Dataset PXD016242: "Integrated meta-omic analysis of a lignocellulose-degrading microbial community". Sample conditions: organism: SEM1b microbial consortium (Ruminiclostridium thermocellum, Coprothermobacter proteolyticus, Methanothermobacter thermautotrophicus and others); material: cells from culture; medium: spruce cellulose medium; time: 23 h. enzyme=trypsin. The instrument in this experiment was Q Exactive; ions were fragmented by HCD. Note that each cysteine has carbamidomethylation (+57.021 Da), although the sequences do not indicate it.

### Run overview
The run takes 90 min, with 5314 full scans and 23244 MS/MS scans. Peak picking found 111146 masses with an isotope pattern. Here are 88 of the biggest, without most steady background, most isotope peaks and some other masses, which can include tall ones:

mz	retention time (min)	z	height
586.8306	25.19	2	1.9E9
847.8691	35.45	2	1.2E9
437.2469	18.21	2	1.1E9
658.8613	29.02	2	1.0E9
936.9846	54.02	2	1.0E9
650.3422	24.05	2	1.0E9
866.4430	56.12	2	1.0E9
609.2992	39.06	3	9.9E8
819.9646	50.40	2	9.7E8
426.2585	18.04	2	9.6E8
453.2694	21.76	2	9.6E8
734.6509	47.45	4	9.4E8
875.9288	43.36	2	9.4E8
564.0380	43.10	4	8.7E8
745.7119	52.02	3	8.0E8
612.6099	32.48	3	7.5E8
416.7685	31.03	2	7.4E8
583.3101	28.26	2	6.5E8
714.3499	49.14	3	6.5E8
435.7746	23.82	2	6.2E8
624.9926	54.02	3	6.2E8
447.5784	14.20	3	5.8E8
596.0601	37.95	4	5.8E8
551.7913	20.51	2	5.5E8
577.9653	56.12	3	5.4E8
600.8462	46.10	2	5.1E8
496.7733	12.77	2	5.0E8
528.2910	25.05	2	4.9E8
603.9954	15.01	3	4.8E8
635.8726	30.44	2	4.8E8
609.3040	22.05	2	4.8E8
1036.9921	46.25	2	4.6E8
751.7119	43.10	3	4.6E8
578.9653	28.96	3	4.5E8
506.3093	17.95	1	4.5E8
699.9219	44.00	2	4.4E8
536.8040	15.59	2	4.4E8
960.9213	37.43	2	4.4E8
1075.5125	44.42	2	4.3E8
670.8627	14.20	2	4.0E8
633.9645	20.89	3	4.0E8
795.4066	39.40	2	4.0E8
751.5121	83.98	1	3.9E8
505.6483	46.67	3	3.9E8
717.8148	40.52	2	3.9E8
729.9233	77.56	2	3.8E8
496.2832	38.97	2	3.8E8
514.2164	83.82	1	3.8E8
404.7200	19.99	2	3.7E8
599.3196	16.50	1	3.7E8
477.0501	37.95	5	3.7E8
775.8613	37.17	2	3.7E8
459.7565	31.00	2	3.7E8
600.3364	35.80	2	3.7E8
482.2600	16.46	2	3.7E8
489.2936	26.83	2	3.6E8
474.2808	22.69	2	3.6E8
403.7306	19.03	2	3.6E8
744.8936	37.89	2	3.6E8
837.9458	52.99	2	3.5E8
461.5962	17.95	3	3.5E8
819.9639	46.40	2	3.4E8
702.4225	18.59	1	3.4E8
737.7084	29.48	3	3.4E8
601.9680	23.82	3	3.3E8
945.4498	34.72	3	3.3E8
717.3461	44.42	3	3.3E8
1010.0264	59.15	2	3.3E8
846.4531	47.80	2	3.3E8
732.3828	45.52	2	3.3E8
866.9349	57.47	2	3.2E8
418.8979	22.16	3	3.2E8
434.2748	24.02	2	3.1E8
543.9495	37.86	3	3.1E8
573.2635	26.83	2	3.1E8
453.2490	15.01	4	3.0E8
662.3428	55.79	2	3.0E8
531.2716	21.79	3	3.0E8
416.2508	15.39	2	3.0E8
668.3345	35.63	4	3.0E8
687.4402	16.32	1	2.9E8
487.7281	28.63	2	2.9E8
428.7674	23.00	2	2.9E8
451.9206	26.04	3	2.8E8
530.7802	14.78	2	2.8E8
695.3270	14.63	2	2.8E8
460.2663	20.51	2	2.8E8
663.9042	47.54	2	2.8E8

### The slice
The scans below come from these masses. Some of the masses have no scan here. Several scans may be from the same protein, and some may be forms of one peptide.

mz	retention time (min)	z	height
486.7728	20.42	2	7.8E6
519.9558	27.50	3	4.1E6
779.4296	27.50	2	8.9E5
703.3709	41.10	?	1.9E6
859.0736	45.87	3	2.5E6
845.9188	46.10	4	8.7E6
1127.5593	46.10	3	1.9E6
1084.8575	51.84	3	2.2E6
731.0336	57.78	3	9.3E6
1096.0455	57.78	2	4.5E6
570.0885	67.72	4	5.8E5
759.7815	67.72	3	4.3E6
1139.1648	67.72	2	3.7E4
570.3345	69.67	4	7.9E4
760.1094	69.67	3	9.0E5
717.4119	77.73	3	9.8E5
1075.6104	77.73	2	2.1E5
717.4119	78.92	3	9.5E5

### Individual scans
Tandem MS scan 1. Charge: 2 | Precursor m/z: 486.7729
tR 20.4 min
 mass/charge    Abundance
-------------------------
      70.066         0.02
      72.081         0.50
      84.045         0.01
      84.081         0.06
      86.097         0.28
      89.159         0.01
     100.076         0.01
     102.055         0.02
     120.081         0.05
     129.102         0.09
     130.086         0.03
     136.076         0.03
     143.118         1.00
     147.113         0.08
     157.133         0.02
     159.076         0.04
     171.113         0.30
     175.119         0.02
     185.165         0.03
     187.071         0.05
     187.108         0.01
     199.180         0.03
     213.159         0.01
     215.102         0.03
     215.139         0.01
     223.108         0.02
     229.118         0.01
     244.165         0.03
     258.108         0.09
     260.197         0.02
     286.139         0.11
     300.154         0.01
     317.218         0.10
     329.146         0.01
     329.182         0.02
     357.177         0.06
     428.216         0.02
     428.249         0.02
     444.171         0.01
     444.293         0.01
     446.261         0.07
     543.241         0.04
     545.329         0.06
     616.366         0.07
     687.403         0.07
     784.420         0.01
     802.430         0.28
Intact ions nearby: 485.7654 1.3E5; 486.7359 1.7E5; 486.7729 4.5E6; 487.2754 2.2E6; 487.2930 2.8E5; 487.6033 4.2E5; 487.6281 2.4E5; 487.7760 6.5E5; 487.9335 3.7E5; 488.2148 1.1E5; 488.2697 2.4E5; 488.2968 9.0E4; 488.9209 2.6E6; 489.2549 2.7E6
Ion assignments: [(147.113, "y1"), (260.197, "y2"), (317.218, "y3"), (446.261, "y4"), (545.329, "y5"), (616.366, "y6"), (687.403, "y7"), (802.430, "y8"), (171.113, "b2"), (286.139, "b3"), (357.177, "b4"), (428.216, "b5"), (129.102, "y1-H2O"), (130.086, "y1-NH3"), (428.249, "y4-H2O"), (784.420, "y8-H2O"), (143.118, "a2"), (329.182, "a4"), (159.076, "int. DA-CO"), (187.071, "int. DA"), (187.108, "int. VD-CO"), (215.102, "int. VD"), (229.118, "int. VE"), (258.108, "int. DAA"), (300.154, "int. AVE"), (72.081, "imm V"), (84.045, "imm E-H2O"), (84.081, "imm K-NH3"), (86.097, "imm L/I"), (102.055, "imm E")]
Match: AVDAAVEGIK - 0.99
Source protein: Chaperonin GroEL (groEL, P48212, Acetivibrio thermocellus)

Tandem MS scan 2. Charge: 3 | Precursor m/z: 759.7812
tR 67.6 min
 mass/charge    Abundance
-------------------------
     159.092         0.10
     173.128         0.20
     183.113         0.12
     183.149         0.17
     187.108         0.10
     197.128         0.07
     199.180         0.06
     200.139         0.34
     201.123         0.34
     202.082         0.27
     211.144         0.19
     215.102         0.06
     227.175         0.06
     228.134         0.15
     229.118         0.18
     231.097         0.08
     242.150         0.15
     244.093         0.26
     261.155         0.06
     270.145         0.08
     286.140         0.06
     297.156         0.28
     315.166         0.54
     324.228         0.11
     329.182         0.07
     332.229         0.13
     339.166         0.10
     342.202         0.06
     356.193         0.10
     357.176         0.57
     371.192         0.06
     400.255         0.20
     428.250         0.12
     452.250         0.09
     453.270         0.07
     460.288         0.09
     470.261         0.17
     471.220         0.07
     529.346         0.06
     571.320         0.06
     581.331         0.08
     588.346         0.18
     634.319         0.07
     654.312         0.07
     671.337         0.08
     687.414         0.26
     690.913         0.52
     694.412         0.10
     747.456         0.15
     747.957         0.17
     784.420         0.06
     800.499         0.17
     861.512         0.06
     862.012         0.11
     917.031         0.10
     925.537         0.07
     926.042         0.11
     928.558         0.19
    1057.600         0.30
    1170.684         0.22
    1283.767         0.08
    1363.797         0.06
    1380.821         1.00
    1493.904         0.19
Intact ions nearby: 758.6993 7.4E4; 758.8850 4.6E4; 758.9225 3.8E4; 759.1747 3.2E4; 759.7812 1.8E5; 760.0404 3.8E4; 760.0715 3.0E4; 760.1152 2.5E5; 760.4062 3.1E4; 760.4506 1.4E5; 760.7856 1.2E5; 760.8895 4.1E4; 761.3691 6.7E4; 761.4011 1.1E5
Ion assignments: [(332.229, "y3"), (460.288, "y4"), (588.346, "y5"), (687.414, "y6"), (800.499, "y7"), (928.558, "y8"), (1057.600, "y9"), (1170.684, "y10"), (1283.767, "y11"), (1380.821, "y12"), (690.913, "y12++"), (1493.904, "y13"), (747.456, "y13++"), (861.512, "y15++"), (925.537, "y16++"), (201.123, "b2"), (315.166, "b3"), (428.250, "b4"), (671.337, "b6"), (784.420, "b7"), (571.320, "y5-NH3"), (1363.797, "y12-NH3"), (917.031, "y16-NH3++"), (183.113, "b2-H2O"), (297.156, "b3-H2O"), (654.312, "b6-NH3"), (173.128, "a2"), (400.255, "a4"), (183.149, "int. LP-CO"), (199.180, "int. IL-CO"), (200.139, "int. NI-CO"), (202.082, "int. SN"), (211.144, "int. LP"), (227.175, "int. IL"), (228.134, "int. NI"), (229.118, "int. DI"), (242.150, "int. IQ"), (244.093, "int. QD"), (324.228, "int. ILP"), (342.202, "int. DIL"), (356.193, "int. NIQ"), (357.176, "int. IQD"), (371.192, "int. LEQ"), (453.270, "int. PLLE"), (470.261, "int. IQDI"), (471.220, "int. NIQD"), (581.331, "int. PLLEQ"), (694.412, "int. PLLEQI"), (747.957, "y13++ 13C"), (862.012, "y15++ 13C"), (926.042, "y16++ 13C")]
Match: ISNIQDILPLLEQIVQQGKK - 0.99
Source protein: Chaperonin GroEL (groEL, P48212, Acetivibrio thermocellus)

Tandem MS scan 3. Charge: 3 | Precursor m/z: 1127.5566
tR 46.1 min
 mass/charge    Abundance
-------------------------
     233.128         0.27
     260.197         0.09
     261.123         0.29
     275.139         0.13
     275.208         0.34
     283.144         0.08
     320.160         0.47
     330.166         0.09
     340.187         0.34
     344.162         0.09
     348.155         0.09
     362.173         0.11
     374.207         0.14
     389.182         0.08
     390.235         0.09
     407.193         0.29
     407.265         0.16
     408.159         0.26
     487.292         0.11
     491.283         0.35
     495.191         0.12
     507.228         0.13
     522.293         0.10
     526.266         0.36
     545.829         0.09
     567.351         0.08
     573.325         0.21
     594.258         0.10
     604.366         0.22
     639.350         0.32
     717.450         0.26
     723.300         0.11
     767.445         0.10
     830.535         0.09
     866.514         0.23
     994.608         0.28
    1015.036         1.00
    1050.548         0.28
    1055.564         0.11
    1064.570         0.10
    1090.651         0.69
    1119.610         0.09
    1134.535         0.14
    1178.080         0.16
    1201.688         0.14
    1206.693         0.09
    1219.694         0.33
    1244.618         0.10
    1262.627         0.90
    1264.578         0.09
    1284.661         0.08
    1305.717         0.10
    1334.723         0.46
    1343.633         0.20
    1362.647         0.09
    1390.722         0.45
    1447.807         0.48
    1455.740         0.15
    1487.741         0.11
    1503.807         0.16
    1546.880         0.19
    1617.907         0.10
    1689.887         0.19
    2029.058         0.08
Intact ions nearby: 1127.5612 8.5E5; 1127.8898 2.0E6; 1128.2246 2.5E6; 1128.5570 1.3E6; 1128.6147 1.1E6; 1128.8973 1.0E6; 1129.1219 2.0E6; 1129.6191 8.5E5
Ion assignments: [(275.208, "y2"), (390.235, "y3"), (491.283, "y4"), (604.366, "y5"), (717.450, "y6"), (830.535, "y7"), (1090.651, "y9"), (545.829, "y9++"), (1219.694, "y10"), (1334.723, "y11"), (1447.807, "y12"), (1546.880, "y13"), (1617.907, "y14"), (1487.741, "y25++"), (320.160, "b3"), (407.193, "b4"), (1201.688, "y10-H2O"), (1455.740, "y25-CH4SO++"), (389.182, "b4-H2O"), (330.166, "int. ITD"), (348.155, "int. SPY"), (374.207, "int. PYI"), (408.159, "int. PYM(+15.99)"), (487.292, "int. PYIL"), (495.191, "int. SPYM(+15.99)"), (507.228, "int. PYM(+15.99)V"), (723.300, "int. PYM(+15.99)VTD")]
Match: GYVSPYM(+15.99)VTDTEKM(+15.99)EAVLDEPYILITDKK - 0.99
Source protein: Chaperonin GroEL (groEL, P48212, Acetivibrio thermocellus)

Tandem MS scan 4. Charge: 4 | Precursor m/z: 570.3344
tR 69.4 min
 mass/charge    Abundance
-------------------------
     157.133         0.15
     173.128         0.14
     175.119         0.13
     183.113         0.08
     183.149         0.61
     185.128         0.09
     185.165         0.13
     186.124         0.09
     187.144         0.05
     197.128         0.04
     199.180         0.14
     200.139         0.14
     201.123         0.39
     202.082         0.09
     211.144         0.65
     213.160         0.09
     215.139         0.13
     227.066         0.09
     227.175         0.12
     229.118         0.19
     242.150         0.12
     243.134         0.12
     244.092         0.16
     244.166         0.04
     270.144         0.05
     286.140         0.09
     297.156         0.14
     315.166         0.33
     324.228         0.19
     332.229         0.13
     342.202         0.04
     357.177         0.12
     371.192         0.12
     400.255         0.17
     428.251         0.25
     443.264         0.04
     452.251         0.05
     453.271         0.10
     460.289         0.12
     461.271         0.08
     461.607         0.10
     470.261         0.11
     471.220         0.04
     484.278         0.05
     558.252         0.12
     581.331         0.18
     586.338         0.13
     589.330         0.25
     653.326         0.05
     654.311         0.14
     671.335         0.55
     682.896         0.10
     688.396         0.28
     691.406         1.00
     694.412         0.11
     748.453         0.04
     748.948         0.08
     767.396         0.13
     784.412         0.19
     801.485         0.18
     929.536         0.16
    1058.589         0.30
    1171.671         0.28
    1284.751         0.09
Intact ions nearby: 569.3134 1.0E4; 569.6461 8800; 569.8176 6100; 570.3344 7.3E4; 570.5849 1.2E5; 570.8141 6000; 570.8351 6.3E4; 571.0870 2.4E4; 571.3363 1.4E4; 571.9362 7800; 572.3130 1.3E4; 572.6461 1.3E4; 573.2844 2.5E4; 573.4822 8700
Ion assignments: [(332.229, "y3"), (461.271, "y4"), (589.330, "y5"), (688.396, "y6"), (801.485, "y7"), (929.536, "y8"), (1058.589, "y9"), (1171.671, "y10"), (586.338, "y10++"), (1284.751, "y11"), (691.406, "y12++"), (201.123, "b2"), (315.166, "b3"), (428.251, "b4"), (671.335, "b6"), (784.412, "b7"), (443.264, "y4-H2O"), (682.896, "y12-NH3++"), (183.113, "b2-H2O"), (297.156, "b3-H2O"), (653.326, "b6-H2O"), (654.311, "b6-NH3"), (767.396, "b7-NH3"), (173.128, "a2"), (400.255, "a4"), (183.149, "int. LP-CO"), (185.165, "int. IV-CO"), (186.124, "int. GK"), (199.180, "int. IL-CO"), (202.082, "int. SN"), (211.144, "int. LP"), (213.160, "int. IV"), (215.139, "int. LE-CO"), (227.175, "int. IL"), (229.118, "int. DI"), (242.150, "int. IQ"), (243.134, "int. LE"), (244.092, "int. QD"), (324.228, "int. ILP"), (342.202, "int. DIL"), (357.177, "int. IQD"), (371.192, "int. LEQ"), (453.271, "int. PLLE"), (470.261, "int. IQDI"), (471.220, "int. NIQD"), (484.278, "int. LLEQ"), (581.331, "int. PLLEQ"), (694.412, "int. PLLEQI")]
Match: ISNIQDILPLLEQIVQQ(+0.98)GKK - 0.50; else ISNIQDILPLLEQIVQ(+0.98)QGKK - 0.50
Source protein: Chaperonin GroEL (groEL, P48212, Acetivibrio thermocellus)

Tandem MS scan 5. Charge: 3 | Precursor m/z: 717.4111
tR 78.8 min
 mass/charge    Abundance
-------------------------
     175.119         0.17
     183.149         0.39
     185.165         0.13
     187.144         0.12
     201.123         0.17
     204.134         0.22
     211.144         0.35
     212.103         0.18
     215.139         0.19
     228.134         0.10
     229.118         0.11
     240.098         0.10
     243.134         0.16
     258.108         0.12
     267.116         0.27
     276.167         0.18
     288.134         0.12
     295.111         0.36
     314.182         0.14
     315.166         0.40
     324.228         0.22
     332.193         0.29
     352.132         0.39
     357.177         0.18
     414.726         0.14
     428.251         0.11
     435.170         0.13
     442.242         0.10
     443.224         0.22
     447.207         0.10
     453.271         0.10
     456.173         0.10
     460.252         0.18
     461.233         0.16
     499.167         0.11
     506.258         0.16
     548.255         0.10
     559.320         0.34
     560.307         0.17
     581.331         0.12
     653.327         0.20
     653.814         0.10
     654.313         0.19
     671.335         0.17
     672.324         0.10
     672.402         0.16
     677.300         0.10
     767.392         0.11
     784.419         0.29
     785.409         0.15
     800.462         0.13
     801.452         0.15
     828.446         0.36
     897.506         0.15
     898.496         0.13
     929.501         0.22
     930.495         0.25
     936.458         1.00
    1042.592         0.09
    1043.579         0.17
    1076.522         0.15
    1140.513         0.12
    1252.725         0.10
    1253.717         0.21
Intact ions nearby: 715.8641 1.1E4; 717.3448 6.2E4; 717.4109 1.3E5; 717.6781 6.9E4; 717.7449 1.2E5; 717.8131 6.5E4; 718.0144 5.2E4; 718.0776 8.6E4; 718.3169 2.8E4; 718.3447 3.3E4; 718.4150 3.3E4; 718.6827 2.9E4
Ion assignments: [(204.134, "y2"), (332.193, "y3"), (460.252, "y4"), (559.320, "y5"), (672.402, "y6"), (800.462, "y7"), (929.501, "y8"), (1042.592, "y9"), (1252.725, "y11"), (201.123, "b2"), (315.166, "b3"), (428.251, "b4"), (671.335, "b6"), (784.419, "b7"), (897.506, "b8"), (314.182, "y3-H2O"), (442.242, "y4-H2O"), (443.224, "y4-NH3"), (653.327, "b6-H2O"), (654.313, "b6-NH3"), (767.392, "b7-NH3"), (324.228, "int. ILP"), (357.177, "int. IQD"), (453.271, "int. PLLE"), (581.331, "int. PLLEQ")]
Match: ISNIQDILPLLEQIVQQGK selected as M+1 - 0.65; else ISNIQDILPLLEQ(+0.98)IVQQGK - 0.20
Source protein: Chaperonin GroEL (groEL, P48212, Acetivibrio thermocellus)

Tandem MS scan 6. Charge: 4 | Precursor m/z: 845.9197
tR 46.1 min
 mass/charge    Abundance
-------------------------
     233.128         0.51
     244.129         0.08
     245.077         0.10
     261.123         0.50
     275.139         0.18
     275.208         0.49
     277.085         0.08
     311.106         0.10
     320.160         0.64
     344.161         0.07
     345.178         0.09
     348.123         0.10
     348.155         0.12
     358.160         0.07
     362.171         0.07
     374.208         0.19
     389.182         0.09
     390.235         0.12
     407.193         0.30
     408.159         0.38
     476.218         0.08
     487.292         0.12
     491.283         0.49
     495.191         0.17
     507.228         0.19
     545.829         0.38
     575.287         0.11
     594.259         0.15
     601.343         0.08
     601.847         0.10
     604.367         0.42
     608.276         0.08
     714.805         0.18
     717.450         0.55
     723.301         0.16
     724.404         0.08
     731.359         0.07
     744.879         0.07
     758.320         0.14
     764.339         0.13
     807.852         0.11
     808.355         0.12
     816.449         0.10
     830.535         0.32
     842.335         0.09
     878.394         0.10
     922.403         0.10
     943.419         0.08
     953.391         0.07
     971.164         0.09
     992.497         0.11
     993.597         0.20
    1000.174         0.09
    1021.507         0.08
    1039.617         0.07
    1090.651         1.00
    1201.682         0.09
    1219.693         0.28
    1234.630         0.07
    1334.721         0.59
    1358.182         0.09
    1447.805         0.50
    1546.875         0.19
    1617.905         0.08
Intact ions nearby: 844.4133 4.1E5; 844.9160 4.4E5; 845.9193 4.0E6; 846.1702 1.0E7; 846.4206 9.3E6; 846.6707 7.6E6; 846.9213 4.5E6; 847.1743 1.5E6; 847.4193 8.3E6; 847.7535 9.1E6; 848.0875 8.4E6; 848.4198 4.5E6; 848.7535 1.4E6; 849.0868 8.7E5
The same neutral mass as scan 3, in a different charge state and at about the same time. Shared peaks include that scan's y7, y9, y9++, y10, y11, y12, y13 and y14.
Ion assignments: [(275.208, "y2"), (390.235, "y3"), (491.283, "y4"), (604.367, "y5"), (717.450, "y6"), (830.535, "y7"), (993.597, "y8"), (1090.651, "y9"), (545.829, "y9++"), (1219.693, "y10"), (1334.721, "y11"), (1447.805, "y12"), (724.404, "y12++"), (1546.875, "y13"), (1617.905, "y14"), (1234.630, "y21++"), (320.160, "b3"), (407.193, "b4"), (1201.682, "y10-H2O"), (601.343, "y10-H2O++"), (389.182, "b4-H2O"), (233.128, "int. PY-CO"), (244.129, "int. DK"), (245.077, "int. DE"), (261.123, "int. PY"), (277.085, "int. M(+15.99)E"), (311.106, "int. YM(+15.99)"), (345.178, "int. TDK"), (348.123, "int. M(+15.99)EA"), (348.155, "int. SPY"), (358.160, "int. LDE"), (374.208, "int. PYI"), (408.159, "int. PYM(+15.99)"), (476.218, "int. KM(+15.99)EA"), (487.292, "int. PYIL"), (495.191, "int. SPYM(+15.99)"), (507.228, "int. PYM(+15.99)V"), (608.276, "int. PYM(+15.99)VT"), (723.301, "int. PYM(+15.99)VTD"), (601.847, "y10-H2O++ 13C")]
Match: GYVSPYM(+15.99)VTDTEKM(+15.99)EAVLDEPYILITDKK - 0.99
Source protein: Chaperonin GroEL (groEL, P48212, Acetivibrio thermocellus)

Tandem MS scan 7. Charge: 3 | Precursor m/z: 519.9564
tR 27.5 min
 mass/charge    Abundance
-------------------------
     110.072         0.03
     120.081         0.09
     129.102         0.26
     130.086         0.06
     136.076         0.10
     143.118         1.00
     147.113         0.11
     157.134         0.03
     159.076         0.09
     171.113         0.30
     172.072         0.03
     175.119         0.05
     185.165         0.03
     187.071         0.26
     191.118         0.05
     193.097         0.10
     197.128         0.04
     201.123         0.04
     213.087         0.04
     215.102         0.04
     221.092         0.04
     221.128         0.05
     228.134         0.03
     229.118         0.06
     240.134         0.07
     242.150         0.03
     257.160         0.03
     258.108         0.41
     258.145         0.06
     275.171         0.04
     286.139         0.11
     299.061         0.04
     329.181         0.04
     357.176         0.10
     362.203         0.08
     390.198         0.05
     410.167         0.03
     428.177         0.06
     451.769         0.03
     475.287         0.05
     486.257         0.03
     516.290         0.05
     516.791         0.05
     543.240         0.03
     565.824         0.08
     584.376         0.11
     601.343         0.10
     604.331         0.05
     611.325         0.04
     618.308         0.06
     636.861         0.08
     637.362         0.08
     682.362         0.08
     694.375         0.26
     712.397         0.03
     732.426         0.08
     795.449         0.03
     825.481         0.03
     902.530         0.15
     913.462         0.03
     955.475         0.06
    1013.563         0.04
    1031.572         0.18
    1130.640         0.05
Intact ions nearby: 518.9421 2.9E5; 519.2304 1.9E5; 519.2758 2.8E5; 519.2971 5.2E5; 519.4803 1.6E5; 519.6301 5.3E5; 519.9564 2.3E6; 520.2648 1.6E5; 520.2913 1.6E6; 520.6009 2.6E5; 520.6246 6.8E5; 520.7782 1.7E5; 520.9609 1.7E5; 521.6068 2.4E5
Compared with scan 1, this peptide measures about 585.32 Da heavier. Recurring here: that scan's b2, b3, b4 and y1. Shifted by that mass: scan 1's y3 to 902.530 (y8 here), y4 to 1031.572 (y9 here), y5 to 1130.640 (y10 here).
Ion assignments: [(147.113, "y1"), (275.171, "y2"), (362.203, "y3"), (475.287, "y4"), (604.331, "y5"), (732.426, "y6"), (902.530, "y8"), (451.769, "y8++"), (1031.572, "y9"), (516.290, "y9++"), (1130.640, "y10"), (565.824, "y10++"), (601.343, "y11++"), (636.861, "y12++"), (694.375, "y13++"), (171.113, "b2"), (286.139, "b3"), (357.176, "b4"), (129.102, "y1-H2O"), (130.086, "y1-NH3"), (257.160, "y2-H2O"), (1013.563, "y9-H2O"), (143.118, "a2"), (258.145, "a3"), (329.181, "a4"), (159.076, "int. DA-CO"), (187.071, "int. DA"), (201.123, "int. IS"), (215.102, "int. VD"), (229.118, "int. VE"), (242.150, "int. AAV"), (258.108, "int. DAA"), (516.791, "y9++ 13C"), (637.362, "y12++ 13C")]
Match: AVDAAVEGIKEISQK - 0.99
Source protein: Chaperonin GroEL (groEL, P48212, Acetivibrio thermocellus)

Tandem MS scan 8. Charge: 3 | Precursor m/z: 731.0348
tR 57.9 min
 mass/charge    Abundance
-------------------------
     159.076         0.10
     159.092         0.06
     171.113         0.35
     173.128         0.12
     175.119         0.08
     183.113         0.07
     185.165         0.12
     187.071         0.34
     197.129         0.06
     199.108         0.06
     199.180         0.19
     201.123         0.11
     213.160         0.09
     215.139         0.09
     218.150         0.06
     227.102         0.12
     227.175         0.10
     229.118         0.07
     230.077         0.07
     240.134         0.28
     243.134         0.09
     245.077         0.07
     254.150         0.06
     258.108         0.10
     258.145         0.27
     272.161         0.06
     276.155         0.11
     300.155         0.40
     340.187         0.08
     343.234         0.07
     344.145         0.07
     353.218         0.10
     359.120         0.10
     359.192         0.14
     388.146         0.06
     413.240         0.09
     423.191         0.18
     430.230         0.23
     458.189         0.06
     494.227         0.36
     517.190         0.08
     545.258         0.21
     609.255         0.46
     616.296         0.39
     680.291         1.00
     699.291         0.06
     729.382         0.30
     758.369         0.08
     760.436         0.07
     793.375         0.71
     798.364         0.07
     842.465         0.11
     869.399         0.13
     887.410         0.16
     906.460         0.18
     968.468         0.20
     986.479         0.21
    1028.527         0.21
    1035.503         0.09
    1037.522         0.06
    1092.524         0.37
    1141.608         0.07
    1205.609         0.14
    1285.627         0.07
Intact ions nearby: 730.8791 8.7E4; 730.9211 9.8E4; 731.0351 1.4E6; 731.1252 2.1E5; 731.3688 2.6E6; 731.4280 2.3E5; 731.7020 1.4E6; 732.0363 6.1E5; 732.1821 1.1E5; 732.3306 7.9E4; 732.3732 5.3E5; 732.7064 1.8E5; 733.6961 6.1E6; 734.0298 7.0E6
Ion assignments: [(276.155, "y2"), (423.191, "y3"), (494.227, "y4"), (609.255, "y5"), (680.291, "y6"), (793.375, "y7"), (906.460, "y8"), (1035.503, "y9"), (1092.524, "y10"), (1205.609, "y11"), (171.113, "b2"), (258.145, "b3"), (758.369, "b8"), (887.410, "b9"), (986.479, "b10"), (1285.627, "b13"), (359.192, "y3-CH4SO"), (430.230, "y4-CH4SO"), (545.258, "y5-CH4SO"), (616.296, "y6-CH4SO"), (729.382, "y7-CH4SO"), (842.465, "y8-CH4SO"), (1028.527, "y10-CH4SO"), (1141.608, "y11-CH4SO"), (240.134, "b3-H2O"), (353.218, "b4-H2O"), (869.399, "b9-H2O"), (968.468, "b10-H2O"), (159.076, "int. AS"), (173.128, "int. SI-CO"), (183.113, "int. SI-H2O"), (185.165, "int. VI-CO"), (187.071, "int. GE"), (199.180, "int. LI-CO"), (201.123, "int. SI"), (213.160, "int. VI"), (215.139, "int. EL-CO"), (227.175, "int. LI"), (229.118, "int. EV"), (230.077, "int. ND"), (243.134, "int. EL"), (245.077, "int. DE"), (254.150, "int. ASI-H2O"), (258.108, "int. ADA"), (272.161, "int. ASI"), (300.155, "int. IGE"), (344.145, "int. DEV"), (359.120, "int. NDE"), (388.146, "int. SAND"), (413.240, "int. IGEL"), (458.189, "int. NDEV")]
Match: VASISANDEVIGELIADAM(+15.99)EK - 0.99
Source protein: Chaperonin GroEL (groEL, P48212, Acetivibrio thermocellus)

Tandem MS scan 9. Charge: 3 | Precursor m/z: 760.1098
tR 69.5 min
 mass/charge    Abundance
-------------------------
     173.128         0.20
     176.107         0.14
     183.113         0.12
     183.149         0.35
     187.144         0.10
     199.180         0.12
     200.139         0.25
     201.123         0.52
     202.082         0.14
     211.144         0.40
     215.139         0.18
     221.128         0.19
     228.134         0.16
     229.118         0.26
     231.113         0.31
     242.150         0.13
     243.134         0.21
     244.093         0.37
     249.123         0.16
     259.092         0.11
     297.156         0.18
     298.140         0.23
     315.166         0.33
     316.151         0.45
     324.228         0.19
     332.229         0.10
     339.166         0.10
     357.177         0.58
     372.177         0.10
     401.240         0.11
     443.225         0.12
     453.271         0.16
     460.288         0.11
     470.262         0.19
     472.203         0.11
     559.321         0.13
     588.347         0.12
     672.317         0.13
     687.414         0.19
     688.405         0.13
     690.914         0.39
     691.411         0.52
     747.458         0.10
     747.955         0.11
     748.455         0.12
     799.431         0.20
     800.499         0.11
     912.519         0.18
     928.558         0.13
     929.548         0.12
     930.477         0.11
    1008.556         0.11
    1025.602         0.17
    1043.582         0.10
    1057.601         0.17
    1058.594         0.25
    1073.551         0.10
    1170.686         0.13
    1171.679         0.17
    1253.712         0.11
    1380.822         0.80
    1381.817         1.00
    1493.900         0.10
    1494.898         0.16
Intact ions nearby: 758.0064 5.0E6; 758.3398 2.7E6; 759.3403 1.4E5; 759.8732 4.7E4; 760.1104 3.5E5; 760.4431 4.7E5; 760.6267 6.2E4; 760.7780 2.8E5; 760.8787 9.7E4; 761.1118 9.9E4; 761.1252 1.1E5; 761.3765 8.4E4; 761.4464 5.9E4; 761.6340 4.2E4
Ion assignments: [(332.229, "y3"), (460.288, "y4"), (588.347, "y5"), (687.414, "y6"), (800.499, "y7"), (928.558, "y8"), (1057.601, "y9"), (1170.686, "y10"), (1380.822, "y12"), (690.914, "y12++"), (1493.900, "y13"), (747.458, "y13++"), (201.123, "b2"), (315.166, "b3"), (672.317, "b6"), (183.113, "b2-H2O"), (297.156, "b3-H2O"), (298.140, "b3-NH3"), (173.128, "a2"), (324.228, "int. ILP"), (357.177, "int. NIQ(+0.98)"), (453.271, "int. PLLE"), (470.262, "int. EQIV"), (472.203, "int. NIQ(+0.98)D"), (691.411, "y12++ 13C"), (747.955, "y13++ 13C"), (748.455, "y13++ 13C2"), (1171.679, "y10 13C"), (1381.817, "y12 13C"), (1494.898, "y13 13C")]
Match: ISNIQ(+0.98)DILPLLEQIVQQGKK - 0.40; else ISN(+0.98)IQDILPLLEQIVQQGKK - 0.30; else ISNIQDILPLLEQIVQQGKK selected as M+1 - 0.20
Source protein: Chaperonin GroEL (groEL, P48212, Acetivibrio thermocellus)

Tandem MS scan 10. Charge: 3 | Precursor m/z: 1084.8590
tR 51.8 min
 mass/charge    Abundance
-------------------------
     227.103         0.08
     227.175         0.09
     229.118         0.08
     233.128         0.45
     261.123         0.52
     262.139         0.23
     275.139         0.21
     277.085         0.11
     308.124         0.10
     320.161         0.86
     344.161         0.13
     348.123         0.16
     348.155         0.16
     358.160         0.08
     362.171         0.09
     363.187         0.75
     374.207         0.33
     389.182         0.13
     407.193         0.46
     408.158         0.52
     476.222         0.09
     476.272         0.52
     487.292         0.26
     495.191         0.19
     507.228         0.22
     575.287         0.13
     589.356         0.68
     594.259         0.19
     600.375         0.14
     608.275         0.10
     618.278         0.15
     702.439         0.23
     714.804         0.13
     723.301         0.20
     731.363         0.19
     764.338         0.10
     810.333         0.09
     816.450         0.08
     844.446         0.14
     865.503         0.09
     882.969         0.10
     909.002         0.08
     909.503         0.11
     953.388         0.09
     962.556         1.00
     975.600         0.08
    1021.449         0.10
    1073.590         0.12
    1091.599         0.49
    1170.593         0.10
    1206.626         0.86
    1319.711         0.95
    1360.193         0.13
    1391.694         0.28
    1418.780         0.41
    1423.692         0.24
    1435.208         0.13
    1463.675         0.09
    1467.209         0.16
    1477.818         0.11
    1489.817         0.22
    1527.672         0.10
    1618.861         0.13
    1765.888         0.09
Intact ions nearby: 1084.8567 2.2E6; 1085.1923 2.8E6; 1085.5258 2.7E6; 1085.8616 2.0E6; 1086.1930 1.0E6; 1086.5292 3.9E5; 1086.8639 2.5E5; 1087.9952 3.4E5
Against scan 3, this peptide measures about 128.09 Da lighter. The peaks in common include that scan's b3 and b4. Moved by the same mass: scan 3's y3 to 262.139 (y2 here), y4 to 363.187 (y3 here), y5 to 476.272 (y4 here), y6 to 589.356 (y5 here), y7 to 702.439 (y6 here).
Ion assignments: [(262.139, "y2"), (363.187, "y3"), (476.272, "y4"), (589.356, "y5"), (702.439, "y6"), (865.503, "y7"), (962.556, "y8"), (1091.599, "y9"), (1206.626, "y10"), (1319.711, "y11"), (1418.780, "y12"), (1489.817, "y13"), (1618.861, "y14"), (1765.888, "y15"), (1423.692, "y24++"), (1467.209, "y25++"), (320.161, "b3"), (407.193, "b4"), (1073.590, "y9-H2O"), (1391.694, "y24-CH4SO++"), (1435.208, "y25-CH4SO++"), (389.182, "b4-H2O"), (227.103, "int. EP"), (227.175, "int. IL"), (229.118, "int. LD"), (233.128, "int. PY-CO"), (261.123, "int. PY"), (277.085, "int. M(+15.99)E"), (348.123, "int. M(+15.99)EA"), (348.155, "int. SPY"), (358.160, "int. LDE"), (374.207, "int. PYI"), (408.158, "int. PYM(+15.99)"), (487.292, "int. PYIL"), (495.191, "int. SPYM(+15.99)"), (507.228, "int. PYM(+15.99)V"), (600.375, "int. PYILI"), (608.275, "int. PYM(+15.99)VT"), (723.301, "int. PYM(+15.99)VTD")]
Match: GYVSPYM(+15.99)VTDTEKM(+15.99)EAVLDEPYILITDK - 0.99
Source protein: Chaperonin GroEL (groEL, P48212, Acetivibrio thermocellus)

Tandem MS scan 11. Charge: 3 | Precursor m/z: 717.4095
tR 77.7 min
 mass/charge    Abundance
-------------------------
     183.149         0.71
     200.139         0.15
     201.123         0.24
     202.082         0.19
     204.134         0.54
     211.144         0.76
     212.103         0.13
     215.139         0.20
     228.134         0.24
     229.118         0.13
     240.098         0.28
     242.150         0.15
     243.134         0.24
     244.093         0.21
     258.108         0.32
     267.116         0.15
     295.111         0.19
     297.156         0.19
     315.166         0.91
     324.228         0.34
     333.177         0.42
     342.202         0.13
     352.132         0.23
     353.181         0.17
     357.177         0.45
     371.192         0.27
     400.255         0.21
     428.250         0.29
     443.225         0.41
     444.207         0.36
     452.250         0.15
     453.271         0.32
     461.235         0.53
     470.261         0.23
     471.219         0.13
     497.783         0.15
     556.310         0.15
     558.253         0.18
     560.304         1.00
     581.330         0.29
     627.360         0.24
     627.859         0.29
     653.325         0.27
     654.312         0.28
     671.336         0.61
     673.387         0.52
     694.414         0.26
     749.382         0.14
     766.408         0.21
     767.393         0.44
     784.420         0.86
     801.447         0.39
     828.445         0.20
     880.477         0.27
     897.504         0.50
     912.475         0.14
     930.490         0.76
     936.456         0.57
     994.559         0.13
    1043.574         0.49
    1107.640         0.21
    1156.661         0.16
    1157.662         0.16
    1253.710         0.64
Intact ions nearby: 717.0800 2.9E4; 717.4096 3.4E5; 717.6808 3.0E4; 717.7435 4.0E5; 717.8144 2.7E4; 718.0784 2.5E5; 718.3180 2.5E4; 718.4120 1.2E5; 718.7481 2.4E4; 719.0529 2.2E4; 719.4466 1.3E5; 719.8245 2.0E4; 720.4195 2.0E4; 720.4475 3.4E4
Compared with scan 2, this peptide measures about 127.12 Da lighter. The peaks in common include scan 2's b2, b3, b4, b6 and b7. Shifted by that mass: that scan's y4 to 333.177 (y3 here), y5 to 461.235 (y4 here), y6 to 560.304 (y5 here), y7 to 673.387 (y6 here), y8 to 801.447 (y7 here).
Ion assignments: [(204.134, "y2"), (333.177, "y3"), (461.235, "y4"), (560.304, "y5"), (673.387, "y6"), (801.447, "y7"), (930.490, "y8"), (1043.574, "y9"), (1156.661, "y10"), (1253.710, "y11"), (627.360, "y11++"), (201.123, "b2"), (315.166, "b3"), (428.250, "b4"), (556.310, "b5"), (671.336, "b6"), (784.420, "b7"), (897.504, "b8"), (994.559, "b9"), (1107.640, "b10"), (443.225, "y4-H2O"), (444.207, "y4-NH3"), (912.475, "y8-H2O"), (297.156, "b3-H2O"), (653.325, "b6-H2O"), (654.312, "b6-NH3"), (766.408, "b7-H2O"), (767.393, "b7-NH3"), (880.477, "b8-NH3"), (400.255, "a4"), (183.149, "int. LP-CO"), (200.139, "int. NI-CO"), (202.082, "int. SN"), (211.144, "int. LP"), (215.139, "int. LE-CO"), (228.134, "int. NI"), (229.118, "int. DI"), (240.098, "int. EQ-H2O"), (242.150, "int. IQ"), (243.134, "int. LE"), (244.093, "int. QD"), (258.108, "int. EQ"), (324.228, "int. ILP"), (342.202, "int. DIL"), (353.181, "int. LEQ-H2O"), (357.177, "int. IQD"), (371.192, "int. LEQ"), (453.271, "int. PLLE"), (470.261, "int. IQDI"), (471.219, "int. NIQD"), (581.330, "int. PLLEQ"), (694.414, "int. PLLEQI"), (627.859, "y11++ 13C"), (1157.662, "y10 13C")]
Match: ISNIQDILPLLEQIVQQ(+0.98)GK - 0.98
Source protein: Chaperonin GroEL (groEL, P48212, Acetivibrio thermocellus)

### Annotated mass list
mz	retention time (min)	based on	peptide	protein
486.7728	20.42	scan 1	AVDAAVEGIK	groEL
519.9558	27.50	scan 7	AVDAAVEGIKEISQK	groEL
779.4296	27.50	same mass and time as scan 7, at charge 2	AVDAAVEGIKEISQK	groEL
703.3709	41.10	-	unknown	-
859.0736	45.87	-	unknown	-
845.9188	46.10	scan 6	GYVSPYM(+15.99)VTDTEKM(+15.99)EAVLDEPYILITDKK	groEL
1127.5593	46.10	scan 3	GYVSPYM(+15.99)VTDTEKM(+15.99)EAVLDEPYILITDKK	groEL
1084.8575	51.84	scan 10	GYVSPYM(+15.99)VTDTEKM(+15.99)EAVLDEPYILITDK	groEL
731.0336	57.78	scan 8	VASISANDEVIGELIADAM(+15.99)EK	groEL
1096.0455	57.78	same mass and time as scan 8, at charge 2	VASISANDEVIGELIADAM(+15.99)EK	groEL
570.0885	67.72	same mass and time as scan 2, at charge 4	ISNIQDILPLLEQIVQQGKK	groEL
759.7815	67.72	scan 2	ISNIQDILPLLEQIVQQGKK	groEL
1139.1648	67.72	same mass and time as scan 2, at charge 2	ISNIQDILPLLEQIVQQGKK	groEL
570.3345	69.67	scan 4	ISNIQDILPLLEQIVQQ(+0.98)GKK (site uncertain)	groEL
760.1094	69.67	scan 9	ISNIQ(+0.98)DILPLLEQIVQQGKK (modification uncertain)	groEL
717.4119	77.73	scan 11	ISNIQDILPLLEQIVQQ(+0.98)GK	groEL
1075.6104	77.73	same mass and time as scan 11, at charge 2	ISNIQDILPLLEQIVQQ(+0.98)GK	groEL
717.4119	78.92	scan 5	ISNIQDILPLLEQIVQQGK selected as M+1 (uncertain)	groEL

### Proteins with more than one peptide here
- Scans 1, 2, 3, 4, 5, 6, 7, 8, 9, 10 and 11: 7 peptides of Chaperonin GroEL (groEL, P48212, Acetivibrio thermocellus). These scans cover residues 122-136, 146-166 and 196-244 of its 541 residues.